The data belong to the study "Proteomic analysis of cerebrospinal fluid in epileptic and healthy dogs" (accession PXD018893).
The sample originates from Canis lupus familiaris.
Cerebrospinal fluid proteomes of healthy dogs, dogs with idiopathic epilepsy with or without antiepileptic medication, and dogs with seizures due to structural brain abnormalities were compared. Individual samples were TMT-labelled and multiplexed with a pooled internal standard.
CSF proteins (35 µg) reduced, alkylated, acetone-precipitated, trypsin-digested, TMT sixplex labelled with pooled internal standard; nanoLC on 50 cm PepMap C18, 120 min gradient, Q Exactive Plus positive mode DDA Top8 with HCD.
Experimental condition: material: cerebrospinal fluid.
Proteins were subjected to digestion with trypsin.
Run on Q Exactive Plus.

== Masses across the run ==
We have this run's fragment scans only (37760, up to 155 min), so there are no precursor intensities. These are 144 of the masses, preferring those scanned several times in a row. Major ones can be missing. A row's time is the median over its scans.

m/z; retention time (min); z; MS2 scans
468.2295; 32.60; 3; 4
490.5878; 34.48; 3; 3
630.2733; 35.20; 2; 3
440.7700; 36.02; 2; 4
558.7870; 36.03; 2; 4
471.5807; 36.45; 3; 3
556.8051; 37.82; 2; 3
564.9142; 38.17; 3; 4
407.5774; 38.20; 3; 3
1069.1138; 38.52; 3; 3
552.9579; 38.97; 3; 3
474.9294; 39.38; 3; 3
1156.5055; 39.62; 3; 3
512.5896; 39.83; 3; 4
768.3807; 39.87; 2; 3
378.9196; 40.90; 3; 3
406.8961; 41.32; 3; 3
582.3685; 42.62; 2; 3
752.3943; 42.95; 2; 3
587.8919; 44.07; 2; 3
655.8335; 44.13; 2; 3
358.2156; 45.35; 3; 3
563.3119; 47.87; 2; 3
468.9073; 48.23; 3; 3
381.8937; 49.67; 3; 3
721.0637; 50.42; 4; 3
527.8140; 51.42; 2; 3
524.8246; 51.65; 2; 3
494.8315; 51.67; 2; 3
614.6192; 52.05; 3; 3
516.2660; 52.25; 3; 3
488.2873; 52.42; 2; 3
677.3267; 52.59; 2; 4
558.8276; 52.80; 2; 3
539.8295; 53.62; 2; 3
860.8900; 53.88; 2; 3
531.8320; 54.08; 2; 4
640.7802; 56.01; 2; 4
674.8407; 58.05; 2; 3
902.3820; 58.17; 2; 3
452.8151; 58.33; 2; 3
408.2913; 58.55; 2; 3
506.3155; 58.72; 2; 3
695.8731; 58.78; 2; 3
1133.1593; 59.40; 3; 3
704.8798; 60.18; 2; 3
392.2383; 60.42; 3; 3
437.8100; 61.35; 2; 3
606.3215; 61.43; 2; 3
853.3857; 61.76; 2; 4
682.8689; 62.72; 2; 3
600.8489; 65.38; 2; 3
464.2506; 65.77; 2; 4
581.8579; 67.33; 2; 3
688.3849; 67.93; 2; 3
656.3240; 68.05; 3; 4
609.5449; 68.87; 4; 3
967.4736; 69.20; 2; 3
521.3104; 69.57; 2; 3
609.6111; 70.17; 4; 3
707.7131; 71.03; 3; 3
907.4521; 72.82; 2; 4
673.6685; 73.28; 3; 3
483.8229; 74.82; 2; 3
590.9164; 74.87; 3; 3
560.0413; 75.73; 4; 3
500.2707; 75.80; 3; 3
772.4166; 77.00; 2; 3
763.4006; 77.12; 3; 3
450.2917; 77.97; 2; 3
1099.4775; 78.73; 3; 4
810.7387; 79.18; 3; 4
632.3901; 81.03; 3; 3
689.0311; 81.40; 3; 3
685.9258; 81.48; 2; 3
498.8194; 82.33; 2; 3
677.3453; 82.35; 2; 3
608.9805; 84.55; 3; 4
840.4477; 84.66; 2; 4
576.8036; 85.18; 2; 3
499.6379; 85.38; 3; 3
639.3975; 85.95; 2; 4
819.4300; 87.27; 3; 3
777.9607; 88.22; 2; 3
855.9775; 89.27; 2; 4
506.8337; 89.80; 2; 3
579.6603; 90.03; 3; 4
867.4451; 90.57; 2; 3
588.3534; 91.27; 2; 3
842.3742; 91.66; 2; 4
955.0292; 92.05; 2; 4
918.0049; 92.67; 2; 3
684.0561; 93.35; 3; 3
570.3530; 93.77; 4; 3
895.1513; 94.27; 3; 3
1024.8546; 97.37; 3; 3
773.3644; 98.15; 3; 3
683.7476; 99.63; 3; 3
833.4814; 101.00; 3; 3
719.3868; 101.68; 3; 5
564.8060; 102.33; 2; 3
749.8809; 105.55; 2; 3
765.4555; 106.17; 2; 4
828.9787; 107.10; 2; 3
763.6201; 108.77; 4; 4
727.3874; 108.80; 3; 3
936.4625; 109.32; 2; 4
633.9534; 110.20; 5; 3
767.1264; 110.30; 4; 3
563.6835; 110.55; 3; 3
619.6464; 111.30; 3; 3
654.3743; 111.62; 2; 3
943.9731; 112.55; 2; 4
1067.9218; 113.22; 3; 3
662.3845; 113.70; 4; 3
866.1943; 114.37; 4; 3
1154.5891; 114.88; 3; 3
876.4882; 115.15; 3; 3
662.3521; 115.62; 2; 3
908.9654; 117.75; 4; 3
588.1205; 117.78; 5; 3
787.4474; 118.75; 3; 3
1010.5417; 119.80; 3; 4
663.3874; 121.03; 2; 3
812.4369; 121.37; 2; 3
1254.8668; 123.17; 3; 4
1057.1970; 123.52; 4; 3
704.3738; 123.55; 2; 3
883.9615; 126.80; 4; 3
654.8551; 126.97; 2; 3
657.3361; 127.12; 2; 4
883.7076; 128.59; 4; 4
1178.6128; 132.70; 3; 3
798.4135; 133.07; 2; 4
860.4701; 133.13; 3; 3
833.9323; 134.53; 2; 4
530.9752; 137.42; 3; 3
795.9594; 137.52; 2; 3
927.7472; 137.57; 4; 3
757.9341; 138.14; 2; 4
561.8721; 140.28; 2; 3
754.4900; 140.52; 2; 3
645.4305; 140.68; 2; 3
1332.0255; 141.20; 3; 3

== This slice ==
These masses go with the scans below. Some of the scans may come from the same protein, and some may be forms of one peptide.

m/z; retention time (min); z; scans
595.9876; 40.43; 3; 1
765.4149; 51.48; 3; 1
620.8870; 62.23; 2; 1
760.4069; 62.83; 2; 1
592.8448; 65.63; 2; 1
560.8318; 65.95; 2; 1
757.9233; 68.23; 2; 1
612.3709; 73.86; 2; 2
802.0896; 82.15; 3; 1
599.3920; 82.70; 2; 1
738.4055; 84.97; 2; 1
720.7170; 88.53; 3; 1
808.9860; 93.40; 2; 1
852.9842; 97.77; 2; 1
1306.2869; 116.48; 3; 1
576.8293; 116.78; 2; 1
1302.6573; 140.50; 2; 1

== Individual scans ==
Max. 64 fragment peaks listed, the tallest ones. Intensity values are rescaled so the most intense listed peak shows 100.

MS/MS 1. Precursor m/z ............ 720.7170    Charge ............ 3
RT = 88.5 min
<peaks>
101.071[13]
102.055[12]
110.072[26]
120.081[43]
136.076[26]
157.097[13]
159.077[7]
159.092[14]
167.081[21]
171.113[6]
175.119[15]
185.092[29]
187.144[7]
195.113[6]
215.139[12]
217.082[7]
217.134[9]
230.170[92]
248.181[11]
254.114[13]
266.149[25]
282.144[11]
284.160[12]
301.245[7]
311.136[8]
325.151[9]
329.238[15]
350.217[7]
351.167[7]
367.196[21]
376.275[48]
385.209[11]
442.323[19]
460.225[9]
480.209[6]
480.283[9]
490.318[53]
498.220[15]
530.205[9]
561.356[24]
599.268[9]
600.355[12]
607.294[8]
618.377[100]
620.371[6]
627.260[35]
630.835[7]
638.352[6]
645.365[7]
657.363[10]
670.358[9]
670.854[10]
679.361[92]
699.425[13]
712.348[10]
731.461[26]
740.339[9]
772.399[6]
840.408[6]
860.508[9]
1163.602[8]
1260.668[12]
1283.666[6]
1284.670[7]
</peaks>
Peptide: no peptide assigned

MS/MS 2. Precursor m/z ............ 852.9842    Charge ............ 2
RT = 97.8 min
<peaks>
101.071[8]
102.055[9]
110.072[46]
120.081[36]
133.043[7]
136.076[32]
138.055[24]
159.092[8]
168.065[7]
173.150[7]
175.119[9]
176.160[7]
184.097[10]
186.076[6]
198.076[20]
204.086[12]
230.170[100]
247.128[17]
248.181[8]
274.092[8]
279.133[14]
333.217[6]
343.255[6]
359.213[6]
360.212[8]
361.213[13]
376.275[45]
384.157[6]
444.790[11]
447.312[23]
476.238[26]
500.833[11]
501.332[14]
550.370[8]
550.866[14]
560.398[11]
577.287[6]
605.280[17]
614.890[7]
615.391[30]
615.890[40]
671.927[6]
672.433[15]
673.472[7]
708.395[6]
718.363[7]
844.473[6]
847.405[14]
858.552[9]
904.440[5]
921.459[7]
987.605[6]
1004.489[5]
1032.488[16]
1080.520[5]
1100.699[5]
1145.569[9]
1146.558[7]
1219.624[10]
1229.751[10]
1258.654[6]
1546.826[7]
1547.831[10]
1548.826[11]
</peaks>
Peptide: (tmt)-MDELEGQLLAK(tmt) 99%
Protein: Neuronal pentraxin receptor (NPTXR, A0A8P0TMK2)
Ion assignments: 101.071 is Imm-Q | 102.055 is Imm-E | 230.170 is whole tag | 333.217 is a1 | 361.213 is b1 | 376.275 is y1 | 447.312 is y2 | 476.238 is b2 | 560.398 is y3 | 577.287 is a3 | 605.280 is b3 | 673.472 is y4 | 718.363 is b4 | 844.473 is precursor-NH3++ | 847.405 is b5 | 858.552 is y6 | 987.605 is y7 | 1004.489 is a7 | 1032.488 is b7 | 1100.699 is y8 | 1145.569 is b8 | 1258.654 is b9

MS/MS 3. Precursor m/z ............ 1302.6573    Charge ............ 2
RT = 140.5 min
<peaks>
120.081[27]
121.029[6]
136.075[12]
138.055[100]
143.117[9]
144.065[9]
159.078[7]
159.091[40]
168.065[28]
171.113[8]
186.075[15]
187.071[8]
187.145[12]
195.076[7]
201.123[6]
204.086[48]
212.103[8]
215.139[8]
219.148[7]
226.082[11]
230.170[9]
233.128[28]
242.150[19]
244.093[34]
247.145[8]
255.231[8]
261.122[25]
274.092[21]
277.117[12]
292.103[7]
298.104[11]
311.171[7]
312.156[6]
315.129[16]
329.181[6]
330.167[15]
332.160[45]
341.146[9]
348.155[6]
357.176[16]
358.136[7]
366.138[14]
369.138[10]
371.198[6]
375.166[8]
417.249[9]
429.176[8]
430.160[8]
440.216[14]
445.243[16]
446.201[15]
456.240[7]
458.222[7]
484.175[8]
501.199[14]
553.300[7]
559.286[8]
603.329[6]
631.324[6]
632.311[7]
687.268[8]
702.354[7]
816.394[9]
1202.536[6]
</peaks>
Peptide: unknown

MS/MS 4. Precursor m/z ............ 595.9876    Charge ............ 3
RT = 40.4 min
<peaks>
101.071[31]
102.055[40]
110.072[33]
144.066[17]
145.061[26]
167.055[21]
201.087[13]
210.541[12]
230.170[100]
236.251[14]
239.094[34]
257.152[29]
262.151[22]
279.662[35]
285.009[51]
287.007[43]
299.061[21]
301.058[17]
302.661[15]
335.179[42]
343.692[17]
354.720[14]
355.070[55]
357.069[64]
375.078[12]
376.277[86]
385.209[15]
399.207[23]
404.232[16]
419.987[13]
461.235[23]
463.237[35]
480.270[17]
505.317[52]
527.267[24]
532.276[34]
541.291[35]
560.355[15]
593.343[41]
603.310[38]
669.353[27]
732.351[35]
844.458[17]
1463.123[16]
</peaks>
Peptide: (tmt)-SSHQQQQEVEK(tmt) 99%
Protein: Neuronal pentraxin receptor (NPTXR, A0A8P0TMK2)
Ion assignments: 101.071 is Imm-Q | 102.055 is Imm-E | 110.072 is Imm-H | 230.170 is whole tag | 335.179 is b4++ | 376.277 is y1 | 399.207 is b5++ | 404.232 is b2 | 463.237 is b6++ | 505.317 is y2 | 527.267 is b7++ | 541.291 is b3 | 669.353 is b4 | 844.458 is y5-NH3

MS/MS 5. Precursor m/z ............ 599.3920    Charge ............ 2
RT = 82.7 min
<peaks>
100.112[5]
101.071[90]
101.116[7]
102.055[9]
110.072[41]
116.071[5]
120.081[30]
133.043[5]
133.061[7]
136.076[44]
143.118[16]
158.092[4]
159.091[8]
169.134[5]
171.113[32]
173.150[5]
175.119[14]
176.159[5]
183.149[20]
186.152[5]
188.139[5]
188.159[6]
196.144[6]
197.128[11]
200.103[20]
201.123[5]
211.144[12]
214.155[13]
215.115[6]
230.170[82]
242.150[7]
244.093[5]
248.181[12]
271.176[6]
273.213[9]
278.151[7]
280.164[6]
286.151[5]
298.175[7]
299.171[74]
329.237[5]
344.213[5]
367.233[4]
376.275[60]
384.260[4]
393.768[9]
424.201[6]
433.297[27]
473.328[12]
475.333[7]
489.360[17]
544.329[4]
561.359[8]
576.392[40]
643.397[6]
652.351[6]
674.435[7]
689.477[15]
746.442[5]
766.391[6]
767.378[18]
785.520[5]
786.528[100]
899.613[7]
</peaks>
Peptide: VAQLPLSLK(tmt) 99%
Protein: Neuronal pentraxin receptor (NPTXR, A0A8P0TMK2)
Ion assignments: 101.071 is Imm-Q | 143.118 is a2 | 171.113 is b2 | 230.170 is whole tag | 271.176 is a3 | 280.164 is internal-PLS-H2O | 298.175 is internal-PLS | 299.171 is b3 | 376.275 is y1 | 393.768 is y5++ | 489.360 is y2 | 576.392 is y3 | 689.477 is y4 | 786.528 is y5 | 899.613 is y6

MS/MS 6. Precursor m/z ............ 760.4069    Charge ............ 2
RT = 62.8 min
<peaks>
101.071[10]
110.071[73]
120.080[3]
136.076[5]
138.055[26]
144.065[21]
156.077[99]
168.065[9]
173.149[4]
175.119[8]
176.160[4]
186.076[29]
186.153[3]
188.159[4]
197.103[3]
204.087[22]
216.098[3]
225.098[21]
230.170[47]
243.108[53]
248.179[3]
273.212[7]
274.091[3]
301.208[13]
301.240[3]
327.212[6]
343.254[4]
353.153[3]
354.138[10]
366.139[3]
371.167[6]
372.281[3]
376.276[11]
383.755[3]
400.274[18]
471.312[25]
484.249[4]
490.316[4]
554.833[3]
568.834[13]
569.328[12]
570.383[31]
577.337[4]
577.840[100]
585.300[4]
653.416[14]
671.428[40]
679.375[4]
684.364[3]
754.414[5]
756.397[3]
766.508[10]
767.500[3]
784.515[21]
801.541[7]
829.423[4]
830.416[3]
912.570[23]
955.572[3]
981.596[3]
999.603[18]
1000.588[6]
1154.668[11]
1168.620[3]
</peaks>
Peptide: (tmt)-AVAVTLQSH plus O-linked sugar of composition HexNAc1Hex1 (+365.132 Da), site not determined 90%
Protein: Protein YIPF3 (YIPF3, A0A8C0N2S9)
Ion assignments: 101.071 is Imm-Q | 110.071 is Imm-H | 138.055 is oxonium HexNAc fragment | 144.065 is oxonium HexNAc fragment | 156.077 is y1 | 168.065 is oxonium HexNAc-2H2O | 186.076 is oxonium HexNAc-H2O | 204.087 is oxonium HexNAc | 216.098 is internal-QS | 225.098 is y2-H2O | 230.170 is whole tag | 243.108 is y2 | 273.212 is a1 | 301.208 is b1 | 353.153 is y3-H2O | 354.138 is y3-NH3 | 366.139 is oxonium HexHexNAc | 371.167 is y3 | 372.281 is a2 | 400.274 is b2 | 471.312 is b3 | 484.249 is y4 | 570.383 is b4 | 577.840 is Y0++ | 585.300 is y5 | 653.416 is b5-H2O | 671.428 is b5 | 679.375 is Y1++ | 684.364 is y6 | 766.508 is b6-H2O | 784.515 is b6 | 912.570 is b7 | 981.596 is b8-H2O | 999.603 is b8 | 1154.668 is Y0

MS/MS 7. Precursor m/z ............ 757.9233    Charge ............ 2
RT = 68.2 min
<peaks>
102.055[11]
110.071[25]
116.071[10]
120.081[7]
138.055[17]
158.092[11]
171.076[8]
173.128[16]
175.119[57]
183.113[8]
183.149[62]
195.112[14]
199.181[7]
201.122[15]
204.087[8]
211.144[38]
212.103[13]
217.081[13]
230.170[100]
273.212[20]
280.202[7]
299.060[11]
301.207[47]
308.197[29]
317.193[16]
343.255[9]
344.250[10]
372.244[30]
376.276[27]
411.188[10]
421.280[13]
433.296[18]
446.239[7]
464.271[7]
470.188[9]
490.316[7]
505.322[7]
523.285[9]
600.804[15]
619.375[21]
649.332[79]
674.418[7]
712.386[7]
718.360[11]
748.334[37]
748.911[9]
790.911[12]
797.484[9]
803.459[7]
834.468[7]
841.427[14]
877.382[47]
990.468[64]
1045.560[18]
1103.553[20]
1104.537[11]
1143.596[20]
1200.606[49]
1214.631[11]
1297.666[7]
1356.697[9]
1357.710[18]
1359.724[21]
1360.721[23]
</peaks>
Peptide: (tmt)-AAPNEEISVTVR 90%
Protein: Prolactin-induced protein (LOC119874625, A0A8C0RYL6)
Ion assignments: 102.055 is Imm-E | 158.092 is y1-NH3 | 175.119 is y1 | 230.170 is whole tag | 273.212 is a1 | 301.207 is b1 | 344.250 is a2 | 372.244 is b2 | 674.418 is y6 | 712.386 is b5 | 748.911 is precursor-H2O++ | 803.459 is y7 | 841.427 is b6 | 1143.596 is y10 | 1214.631 is y11

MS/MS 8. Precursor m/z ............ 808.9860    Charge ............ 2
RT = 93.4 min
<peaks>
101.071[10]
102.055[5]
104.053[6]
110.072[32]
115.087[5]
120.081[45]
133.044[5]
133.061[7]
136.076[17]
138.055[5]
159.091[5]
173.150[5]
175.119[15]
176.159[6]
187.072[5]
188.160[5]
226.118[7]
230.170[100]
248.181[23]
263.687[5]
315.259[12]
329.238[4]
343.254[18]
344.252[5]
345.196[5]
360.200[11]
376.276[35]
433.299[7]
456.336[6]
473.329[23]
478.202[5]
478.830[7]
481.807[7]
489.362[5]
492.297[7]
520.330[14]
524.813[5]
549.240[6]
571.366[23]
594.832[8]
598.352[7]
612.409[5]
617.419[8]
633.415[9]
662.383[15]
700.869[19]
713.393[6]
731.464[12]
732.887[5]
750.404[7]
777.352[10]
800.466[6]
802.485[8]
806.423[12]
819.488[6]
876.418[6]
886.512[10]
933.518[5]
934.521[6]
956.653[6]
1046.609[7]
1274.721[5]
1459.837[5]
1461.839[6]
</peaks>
Peptide: (tmt)-IDIINAVESGK(tmt) 85%
Protein: Tigger transposable element derived 4 (TIGD4, A0A8C0N1C2)
Ion assignments: 102.055 is Imm-E | 230.170 is whole tag | 315.259 is a1 | 343.254 is b1 | 376.276 is y1 | 433.299 is y2 | 520.330 is y3 | 571.366 is b3 | 800.466 is precursor-NH3++ | 819.488 is y6 | 933.518 is y7 | 934.521 is y7 13C | 1046.609 is y8 | 1274.721 is y10

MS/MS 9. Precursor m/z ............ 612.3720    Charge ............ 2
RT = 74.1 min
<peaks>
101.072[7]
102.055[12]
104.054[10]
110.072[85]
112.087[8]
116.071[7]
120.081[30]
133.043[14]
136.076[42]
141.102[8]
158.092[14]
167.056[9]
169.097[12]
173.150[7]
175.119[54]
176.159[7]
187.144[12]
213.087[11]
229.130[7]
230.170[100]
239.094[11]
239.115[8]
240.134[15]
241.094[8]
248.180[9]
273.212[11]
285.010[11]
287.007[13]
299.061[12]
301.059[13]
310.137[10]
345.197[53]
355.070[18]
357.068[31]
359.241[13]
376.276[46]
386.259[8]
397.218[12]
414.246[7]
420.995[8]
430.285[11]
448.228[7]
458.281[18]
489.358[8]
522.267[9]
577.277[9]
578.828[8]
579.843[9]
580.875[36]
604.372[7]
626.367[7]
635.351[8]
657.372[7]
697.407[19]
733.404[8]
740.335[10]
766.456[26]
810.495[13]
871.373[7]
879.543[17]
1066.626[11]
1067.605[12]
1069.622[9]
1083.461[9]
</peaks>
Peptide: (tmt)-DIPAALPAAR 99%
Protein: Protein YIPF3 (YIPF3, A0A8C0N2S9)
Ion assignments: 112.087 is Imm-R-NH3 | 158.092 is y1-NH3 | 175.119 is y1 | 229.130 is y2-NH3 | 230.170 is whole tag | 240.134 is internal-PAA | 345.197 is b1 | 397.218 is y4-NH3 | 414.246 is y4 | 430.285 is a2 | 458.281 is b2 | 626.367 is b4 | 697.407 is b5 | 766.456 is y8 | 810.495 is b6 | 879.543 is y9

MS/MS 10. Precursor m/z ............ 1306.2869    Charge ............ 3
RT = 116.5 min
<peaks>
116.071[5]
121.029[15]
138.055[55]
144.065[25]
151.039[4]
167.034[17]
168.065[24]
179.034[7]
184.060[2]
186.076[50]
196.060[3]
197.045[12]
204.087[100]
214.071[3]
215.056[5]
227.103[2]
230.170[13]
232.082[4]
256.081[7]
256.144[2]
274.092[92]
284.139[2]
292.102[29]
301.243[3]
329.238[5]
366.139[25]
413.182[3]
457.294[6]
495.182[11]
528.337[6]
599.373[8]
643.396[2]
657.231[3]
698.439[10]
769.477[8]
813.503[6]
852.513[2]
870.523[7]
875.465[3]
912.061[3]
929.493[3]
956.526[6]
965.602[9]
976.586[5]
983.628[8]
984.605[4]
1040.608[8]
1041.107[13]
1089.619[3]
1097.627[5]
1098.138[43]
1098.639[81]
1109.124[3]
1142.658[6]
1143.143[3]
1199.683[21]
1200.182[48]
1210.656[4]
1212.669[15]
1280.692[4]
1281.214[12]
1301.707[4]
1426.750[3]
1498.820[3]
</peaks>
Peptide: not identified

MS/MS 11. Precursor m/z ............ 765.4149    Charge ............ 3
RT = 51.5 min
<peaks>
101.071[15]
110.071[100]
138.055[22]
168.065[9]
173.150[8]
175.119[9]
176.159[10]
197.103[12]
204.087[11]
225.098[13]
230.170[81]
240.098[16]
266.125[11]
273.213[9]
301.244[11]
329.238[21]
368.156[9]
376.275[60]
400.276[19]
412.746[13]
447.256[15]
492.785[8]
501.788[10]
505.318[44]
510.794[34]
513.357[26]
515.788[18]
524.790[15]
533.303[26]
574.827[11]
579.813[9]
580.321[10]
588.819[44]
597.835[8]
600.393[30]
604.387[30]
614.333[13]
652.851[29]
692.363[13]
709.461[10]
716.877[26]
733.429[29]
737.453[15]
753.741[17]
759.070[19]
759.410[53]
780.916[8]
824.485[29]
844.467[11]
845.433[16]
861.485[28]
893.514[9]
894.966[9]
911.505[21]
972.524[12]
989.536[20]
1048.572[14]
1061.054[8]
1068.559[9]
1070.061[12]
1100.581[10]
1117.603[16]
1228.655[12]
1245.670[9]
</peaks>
Peptide: (tmt)-VALSHSSHQQQQEVEK(tmt) at M+1 99%
Protein: Neuronal pentraxin receptor (NPTXR, A0A8P0TMK2)
Ion assignments: 101.071 is Imm-Q | 110.071 is Imm-H | 197.103 is internal-SH-CO | 225.098 is internal-SH | 230.170 is whole tag | 266.125 is internal-HQ | 301.244 is a1 | 329.238 is b1 | 376.275 is y1 | 400.276 is b2 | 412.746 is b6++ | 447.256 is b7-H2O++ | 505.318 is y2 | 513.357 is b3 | 515.788 is b8-H2O++ | 524.790 is b8++ | 579.813 is b9-H2O++ | 588.819 is b9++ | 600.393 is b4 | 604.387 is y3 | 614.333 is y8-H2O++ | 652.851 is b10++ | 716.877 is b11++ | 733.429 is y4 | 737.453 is b5 | 759.070 is precursor-H2O+++ | 759.410 is precursor-NH3+++ | 780.916 is b12++ | 824.485 is b6 | 844.467 is y5-NH3 | 845.433 is b13++ | 861.485 is y5 | 893.514 is b7-H2O | 894.966 is b14++ | 911.505 is b7 | 972.524 is y6-NH3 | 989.536 is y6 | 1048.572 is b8 | 1100.581 is y7-NH3 | 1117.603 is y7 | 1228.655 is y8-NH3 | 1245.670 is y8

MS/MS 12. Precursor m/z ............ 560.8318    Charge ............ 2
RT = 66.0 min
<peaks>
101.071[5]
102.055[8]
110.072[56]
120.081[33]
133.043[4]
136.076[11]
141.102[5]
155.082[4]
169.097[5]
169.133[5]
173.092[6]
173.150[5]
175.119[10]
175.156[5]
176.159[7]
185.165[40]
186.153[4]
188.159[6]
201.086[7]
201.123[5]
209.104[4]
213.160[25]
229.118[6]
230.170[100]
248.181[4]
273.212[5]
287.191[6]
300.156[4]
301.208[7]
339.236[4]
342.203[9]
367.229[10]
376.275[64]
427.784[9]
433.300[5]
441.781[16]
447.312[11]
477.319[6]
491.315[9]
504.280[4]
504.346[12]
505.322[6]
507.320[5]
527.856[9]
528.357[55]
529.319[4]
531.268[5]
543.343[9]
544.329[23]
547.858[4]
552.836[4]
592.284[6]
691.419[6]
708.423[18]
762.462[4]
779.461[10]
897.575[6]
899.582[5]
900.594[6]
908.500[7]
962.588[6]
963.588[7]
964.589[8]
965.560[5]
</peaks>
Peptide: LVEAFGGAK(tmt) 99%
Protein: Neuronal pentraxin receptor (NPTXR, A0A8P0TMK2)
Ion assignments: 102.055 is Imm-E | 120.081 is Imm-F | 185.165 is a2 | 213.160 is b2 | 230.170 is whole tag | 300.156 is internal-VEA | 342.203 is b3 | 376.275 is y1 | 447.312 is y2 | 543.343 is y4-H2O | 544.329 is y4-NH3 | 708.423 is y5 | 779.461 is y6 | 908.500 is y7

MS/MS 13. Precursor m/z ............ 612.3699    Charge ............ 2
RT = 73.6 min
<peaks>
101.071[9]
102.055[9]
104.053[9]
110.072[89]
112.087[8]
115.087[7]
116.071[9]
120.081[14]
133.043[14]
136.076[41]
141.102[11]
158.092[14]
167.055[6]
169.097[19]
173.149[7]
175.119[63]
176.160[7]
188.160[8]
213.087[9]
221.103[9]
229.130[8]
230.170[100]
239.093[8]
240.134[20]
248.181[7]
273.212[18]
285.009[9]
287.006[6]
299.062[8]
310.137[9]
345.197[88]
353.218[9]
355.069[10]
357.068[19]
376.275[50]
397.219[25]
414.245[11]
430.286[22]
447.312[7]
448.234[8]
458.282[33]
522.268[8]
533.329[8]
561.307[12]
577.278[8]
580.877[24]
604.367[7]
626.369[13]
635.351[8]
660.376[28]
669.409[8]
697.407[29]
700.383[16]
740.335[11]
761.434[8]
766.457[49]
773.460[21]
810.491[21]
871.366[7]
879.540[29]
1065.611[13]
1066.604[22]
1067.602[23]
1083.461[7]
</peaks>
Same precursor as scan 9. Shared peaks include that scan's b2, b4, b5, b6, y1, y4, y8 and y9.
Peptide: (tmt)-DIPAALPAAR 99%
Protein: Protein YIPF3 (YIPF3, A0A8C0N2S9)
Ion assignments: 112.087 is Imm-R-NH3 | 158.092 is y1-NH3 | 175.119 is y1 | 229.130 is y2-NH3 | 230.170 is whole tag | 240.134 is internal-PAA | 345.197 is b1 | 353.218 is internal-IPAA | 397.219 is y4-NH3 | 414.245 is y4 | 430.286 is a2 | 458.282 is b2 | 626.369 is b4 | 669.409 is y7 | 697.407 is b5 | 766.457 is y8 | 810.491 is b6 | 879.540 is y9

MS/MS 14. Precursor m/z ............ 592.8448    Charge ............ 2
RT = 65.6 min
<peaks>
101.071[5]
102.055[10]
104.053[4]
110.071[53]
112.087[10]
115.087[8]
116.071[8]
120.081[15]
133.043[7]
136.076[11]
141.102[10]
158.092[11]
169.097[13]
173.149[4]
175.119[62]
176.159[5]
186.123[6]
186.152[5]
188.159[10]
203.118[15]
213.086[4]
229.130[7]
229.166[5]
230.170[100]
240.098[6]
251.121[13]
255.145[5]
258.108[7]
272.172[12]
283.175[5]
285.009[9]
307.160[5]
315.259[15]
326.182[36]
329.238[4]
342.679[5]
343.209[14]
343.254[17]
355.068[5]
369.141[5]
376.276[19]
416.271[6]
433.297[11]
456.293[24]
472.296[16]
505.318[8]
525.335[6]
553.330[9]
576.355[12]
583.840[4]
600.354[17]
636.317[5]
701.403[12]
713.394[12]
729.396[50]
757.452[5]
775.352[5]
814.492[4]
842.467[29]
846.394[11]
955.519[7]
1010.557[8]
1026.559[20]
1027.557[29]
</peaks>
Peptide: (tmt)-IEQELPAR 99%
Protein: Neuronal pentraxin receptor (NPTXR, A0A8P0TMK2)
Ion assignments: 101.071 is Imm-Q | 102.055 is Imm-E | 112.087 is Imm-R-NH3 | 158.092 is y1-NH3 | 175.119 is y1 | 229.130 is y2-NH3 | 230.170 is whole tag | 315.259 is a1 | 326.182 is y3-NH3 | 343.209 is y3 | 343.254 is b1 | 456.293 is y4 | 472.296 is b2 | 583.840 is precursor-H2O++ | 600.354 is b3 | 701.403 is a4 | 713.394 is y6 | 729.396 is b4

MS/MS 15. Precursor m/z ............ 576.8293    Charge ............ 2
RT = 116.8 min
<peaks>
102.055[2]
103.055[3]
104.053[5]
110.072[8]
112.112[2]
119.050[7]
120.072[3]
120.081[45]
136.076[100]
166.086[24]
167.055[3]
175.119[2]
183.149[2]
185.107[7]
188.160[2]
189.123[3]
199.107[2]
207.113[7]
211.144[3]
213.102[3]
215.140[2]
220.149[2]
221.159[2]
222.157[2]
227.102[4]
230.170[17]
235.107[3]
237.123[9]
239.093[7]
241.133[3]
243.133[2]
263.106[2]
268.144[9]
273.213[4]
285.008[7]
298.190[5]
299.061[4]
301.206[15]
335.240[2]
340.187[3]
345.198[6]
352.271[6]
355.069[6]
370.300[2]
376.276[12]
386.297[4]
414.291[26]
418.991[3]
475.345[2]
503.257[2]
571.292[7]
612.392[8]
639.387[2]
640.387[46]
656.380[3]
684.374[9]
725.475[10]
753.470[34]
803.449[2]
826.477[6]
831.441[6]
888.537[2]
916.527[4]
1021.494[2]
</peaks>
Peptide: (tmt)-ALPELYAF 98%
Protein: Neuronal pentraxin receptor (NPTXR, A0A8P0TMK2)
Ion assignments: 102.055 is Imm-E | 120.081 is Imm-F | 136.076 is Imm-Y | 166.086 is y1 | 183.149 is internal-LP-CO | 199.107 is internal-PE-CO | 207.113 is internal-YA-CO | 211.144 is internal-LP | 215.140 is internal-EL-CO | 227.102 is internal-PE | 230.170 is whole tag | 235.107 is internal-YA | 237.123 is y2 | 243.133 is internal-EL | 273.213 is a1 | 301.206 is b1 | 340.187 is internal-LPE | 386.297 is a2 | 414.291 is b2 | 612.392 is a4 | 640.387 is b4 | 725.475 is a5 | 753.470 is b5 | 888.537 is a6 | 916.527 is b6

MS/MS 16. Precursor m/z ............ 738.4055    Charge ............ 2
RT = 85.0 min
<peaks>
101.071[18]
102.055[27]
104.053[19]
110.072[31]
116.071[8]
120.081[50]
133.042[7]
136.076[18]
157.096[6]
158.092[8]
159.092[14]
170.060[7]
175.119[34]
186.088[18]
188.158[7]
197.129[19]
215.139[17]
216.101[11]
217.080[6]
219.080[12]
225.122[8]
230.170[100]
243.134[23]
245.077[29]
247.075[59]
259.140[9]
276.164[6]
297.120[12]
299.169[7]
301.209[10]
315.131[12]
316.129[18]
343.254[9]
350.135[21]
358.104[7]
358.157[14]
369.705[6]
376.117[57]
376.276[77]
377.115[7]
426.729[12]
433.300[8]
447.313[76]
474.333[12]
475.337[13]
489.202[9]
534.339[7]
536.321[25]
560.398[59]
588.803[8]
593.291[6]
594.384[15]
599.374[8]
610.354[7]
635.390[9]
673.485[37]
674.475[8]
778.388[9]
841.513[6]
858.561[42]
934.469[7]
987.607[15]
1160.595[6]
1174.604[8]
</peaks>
Relative to scan 2, the neutral mass is about 229.16 Da lighter. Shared peaks include that scan's y1, y2, y3, y4, y6 and y7. Moved by the same mass: that scan's b2 to 247.075, b3 to 376.117, b4 to 489.202.
Peptide: MDELEGQLLAK(tmt) 99%
Protein: Neuronal pentraxin receptor (NPTXR, A0A8P0TMK2)
Ion assignments: 101.071 is Imm-Q | 102.055 is Imm-E | 104.053 is Imm-M | 219.080 is a2 | 230.170 is whole tag | 247.075 is b2 | 297.120 is internal-EGQ-H2O | 299.169 is internal-GQL | 315.131 is internal-EGQ | 358.104 is b3-H2O | 376.117 is b3 | 376.276 is y1 | 447.313 is y2 | 489.202 is b4 | 560.398 is y3 | 673.485 is y4 | 858.561 is y6 | 987.607 is y7

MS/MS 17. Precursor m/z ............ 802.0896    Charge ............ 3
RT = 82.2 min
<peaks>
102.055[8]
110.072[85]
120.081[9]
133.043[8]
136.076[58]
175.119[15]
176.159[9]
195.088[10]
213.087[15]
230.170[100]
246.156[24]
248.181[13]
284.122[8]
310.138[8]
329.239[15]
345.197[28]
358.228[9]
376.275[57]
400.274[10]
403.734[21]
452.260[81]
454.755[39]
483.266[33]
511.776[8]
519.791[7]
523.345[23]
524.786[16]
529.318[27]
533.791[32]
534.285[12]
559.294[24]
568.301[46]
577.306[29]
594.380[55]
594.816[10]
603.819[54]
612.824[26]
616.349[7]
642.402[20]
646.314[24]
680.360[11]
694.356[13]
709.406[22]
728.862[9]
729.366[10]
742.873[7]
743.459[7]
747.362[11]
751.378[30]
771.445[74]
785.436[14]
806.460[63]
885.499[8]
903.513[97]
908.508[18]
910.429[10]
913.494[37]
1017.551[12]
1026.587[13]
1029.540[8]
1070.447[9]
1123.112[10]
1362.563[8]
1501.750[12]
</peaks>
Peptide: (tmt)-VAELEHGTSAYNPPDAFK(tmt) 99%
Protein: Neuronal pentraxin receptor (NPTXR, A0A8P0TMK2)
Ion assignments: 102.055 is Imm-E | 110.072 is Imm-H | 120.081 is Imm-F | 136.076 is Imm-Y | 195.088 is internal-HG | 213.087 is internal-PD | 230.170 is whole tag | 284.122 is internal-PDA | 310.138 is internal-PPD | 329.239 is b1 | 376.275 is y1 | 400.274 is b2 | 403.734 is y5++ | 452.260 is y6++ | 454.755 is b6++ | 483.266 is b7++ | 523.345 is y2 | 524.786 is b8-H2O++ | 529.318 is b3 | 533.791 is b8++ | 568.301 is b9-H2O++ | 577.306 is b9++ | 594.380 is y3 | 603.819 is b10-H2O++ | 612.824 is b10++ | 642.402 is b4 | 694.356 is b11++ | 709.406 is y4 | 751.378 is b12++ | 771.445 is b5 | 806.460 is y5 | 885.499 is y6-H2O | 903.513 is y6 | 908.508 is b6 | 1017.551 is y7 | 1501.750 is b12

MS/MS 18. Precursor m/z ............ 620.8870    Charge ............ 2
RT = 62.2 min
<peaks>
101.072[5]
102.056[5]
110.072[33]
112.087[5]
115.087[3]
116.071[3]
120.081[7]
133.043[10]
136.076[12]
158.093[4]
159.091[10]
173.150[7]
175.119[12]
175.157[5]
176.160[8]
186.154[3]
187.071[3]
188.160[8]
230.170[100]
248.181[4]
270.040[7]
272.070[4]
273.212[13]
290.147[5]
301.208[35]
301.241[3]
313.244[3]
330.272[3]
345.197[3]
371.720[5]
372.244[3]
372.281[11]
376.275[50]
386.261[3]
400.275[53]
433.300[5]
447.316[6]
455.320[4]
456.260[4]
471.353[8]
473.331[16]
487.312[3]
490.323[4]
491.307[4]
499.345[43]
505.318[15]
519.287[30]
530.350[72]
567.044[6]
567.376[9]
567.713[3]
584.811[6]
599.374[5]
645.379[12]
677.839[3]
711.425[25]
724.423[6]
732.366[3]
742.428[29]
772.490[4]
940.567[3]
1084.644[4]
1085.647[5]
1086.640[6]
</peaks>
Peptide: (tmt)-AVVPN(deam)GPK(tmt) 99%
Protein: Prolactin-induced protein (LOC119874625, A0A8C0RYL6)
Ion assignments: 230.170 is whole tag | 273.212 is a1 | 301.208 is b1 | 371.720 is y5++ | 372.281 is a2 | 376.275 is y1 | 400.275 is b2 | 455.320 is y2-H2O | 471.353 is a3 | 473.331 is y2 | 499.345 is b3 | 530.350 is y3 | 645.379 is y4 | 711.425 is b5 | 742.428 is y5 | 940.567 is y7

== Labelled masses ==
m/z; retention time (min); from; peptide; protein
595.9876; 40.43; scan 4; (tmt)-SSHQQQQEVEK(tmt); NPTXR
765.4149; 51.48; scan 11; (tmt)-VALSHSSHQQQQEVEK(tmt) at M+1; NPTXR
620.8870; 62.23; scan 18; (tmt)-AVVPN(deam)GPK(tmt); Prolactin-induced protein (A0A8C0RYL6)
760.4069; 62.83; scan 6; (tmt)-AVAVTLQSH + O-linked sugar of composition HexNAc1Hex1 (+365.132 Da) (site open); YIPF3
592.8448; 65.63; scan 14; (tmt)-IEQELPAR; NPTXR
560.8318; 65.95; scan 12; LVEAFGGAK(tmt); NPTXR
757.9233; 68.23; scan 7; (tmt)-AAPNEEISVTVR; Prolactin-induced protein (A0A8C0RYL6)
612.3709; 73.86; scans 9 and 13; (tmt)-DIPAALPAAR; YIPF3
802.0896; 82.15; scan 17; (tmt)-VAELEHGTSAYNPPDAFK(tmt); NPTXR
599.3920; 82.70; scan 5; VAQLPLSLK(tmt); NPTXR
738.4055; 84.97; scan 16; MDELEGQLLAK(tmt); NPTXR
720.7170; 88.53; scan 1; unknown; -
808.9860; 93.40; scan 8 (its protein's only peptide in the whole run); (tmt)-IDIINAVESGK(tmt); TIGD4 (rests on one peptide)
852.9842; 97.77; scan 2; (tmt)-MDELEGQLLAK(tmt); NPTXR
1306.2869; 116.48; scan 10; unknown; -
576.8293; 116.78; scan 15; (tmt)-ALPELYAF; NPTXR
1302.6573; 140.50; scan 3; unknown; -

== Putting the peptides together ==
- Scans 2, 4, 5, 11, 12, 14, 15, 16 and 17: 8 peptides of Neuronal pentraxin receptor (NPTXR, A0A8P0TMK2). These scans cover residues 380-387, 408-418, 427-442, 451-468, 485-492, 540-548 and 652-660 of its 673 residues.
- Scans 6, 9 and 13: 2 peptides of Protein YIPF3 (YIPF3, A0A8C0N2S9). These scans cover residues 318-327 and 339-347 of its 347 residues.
- Scans 7 and 18: 2 peptides of Prolactin-induced protein (LOC119874625, A0A8C0RYL6). These scans cover residues 46-57 and 127-134 of its 145 residues.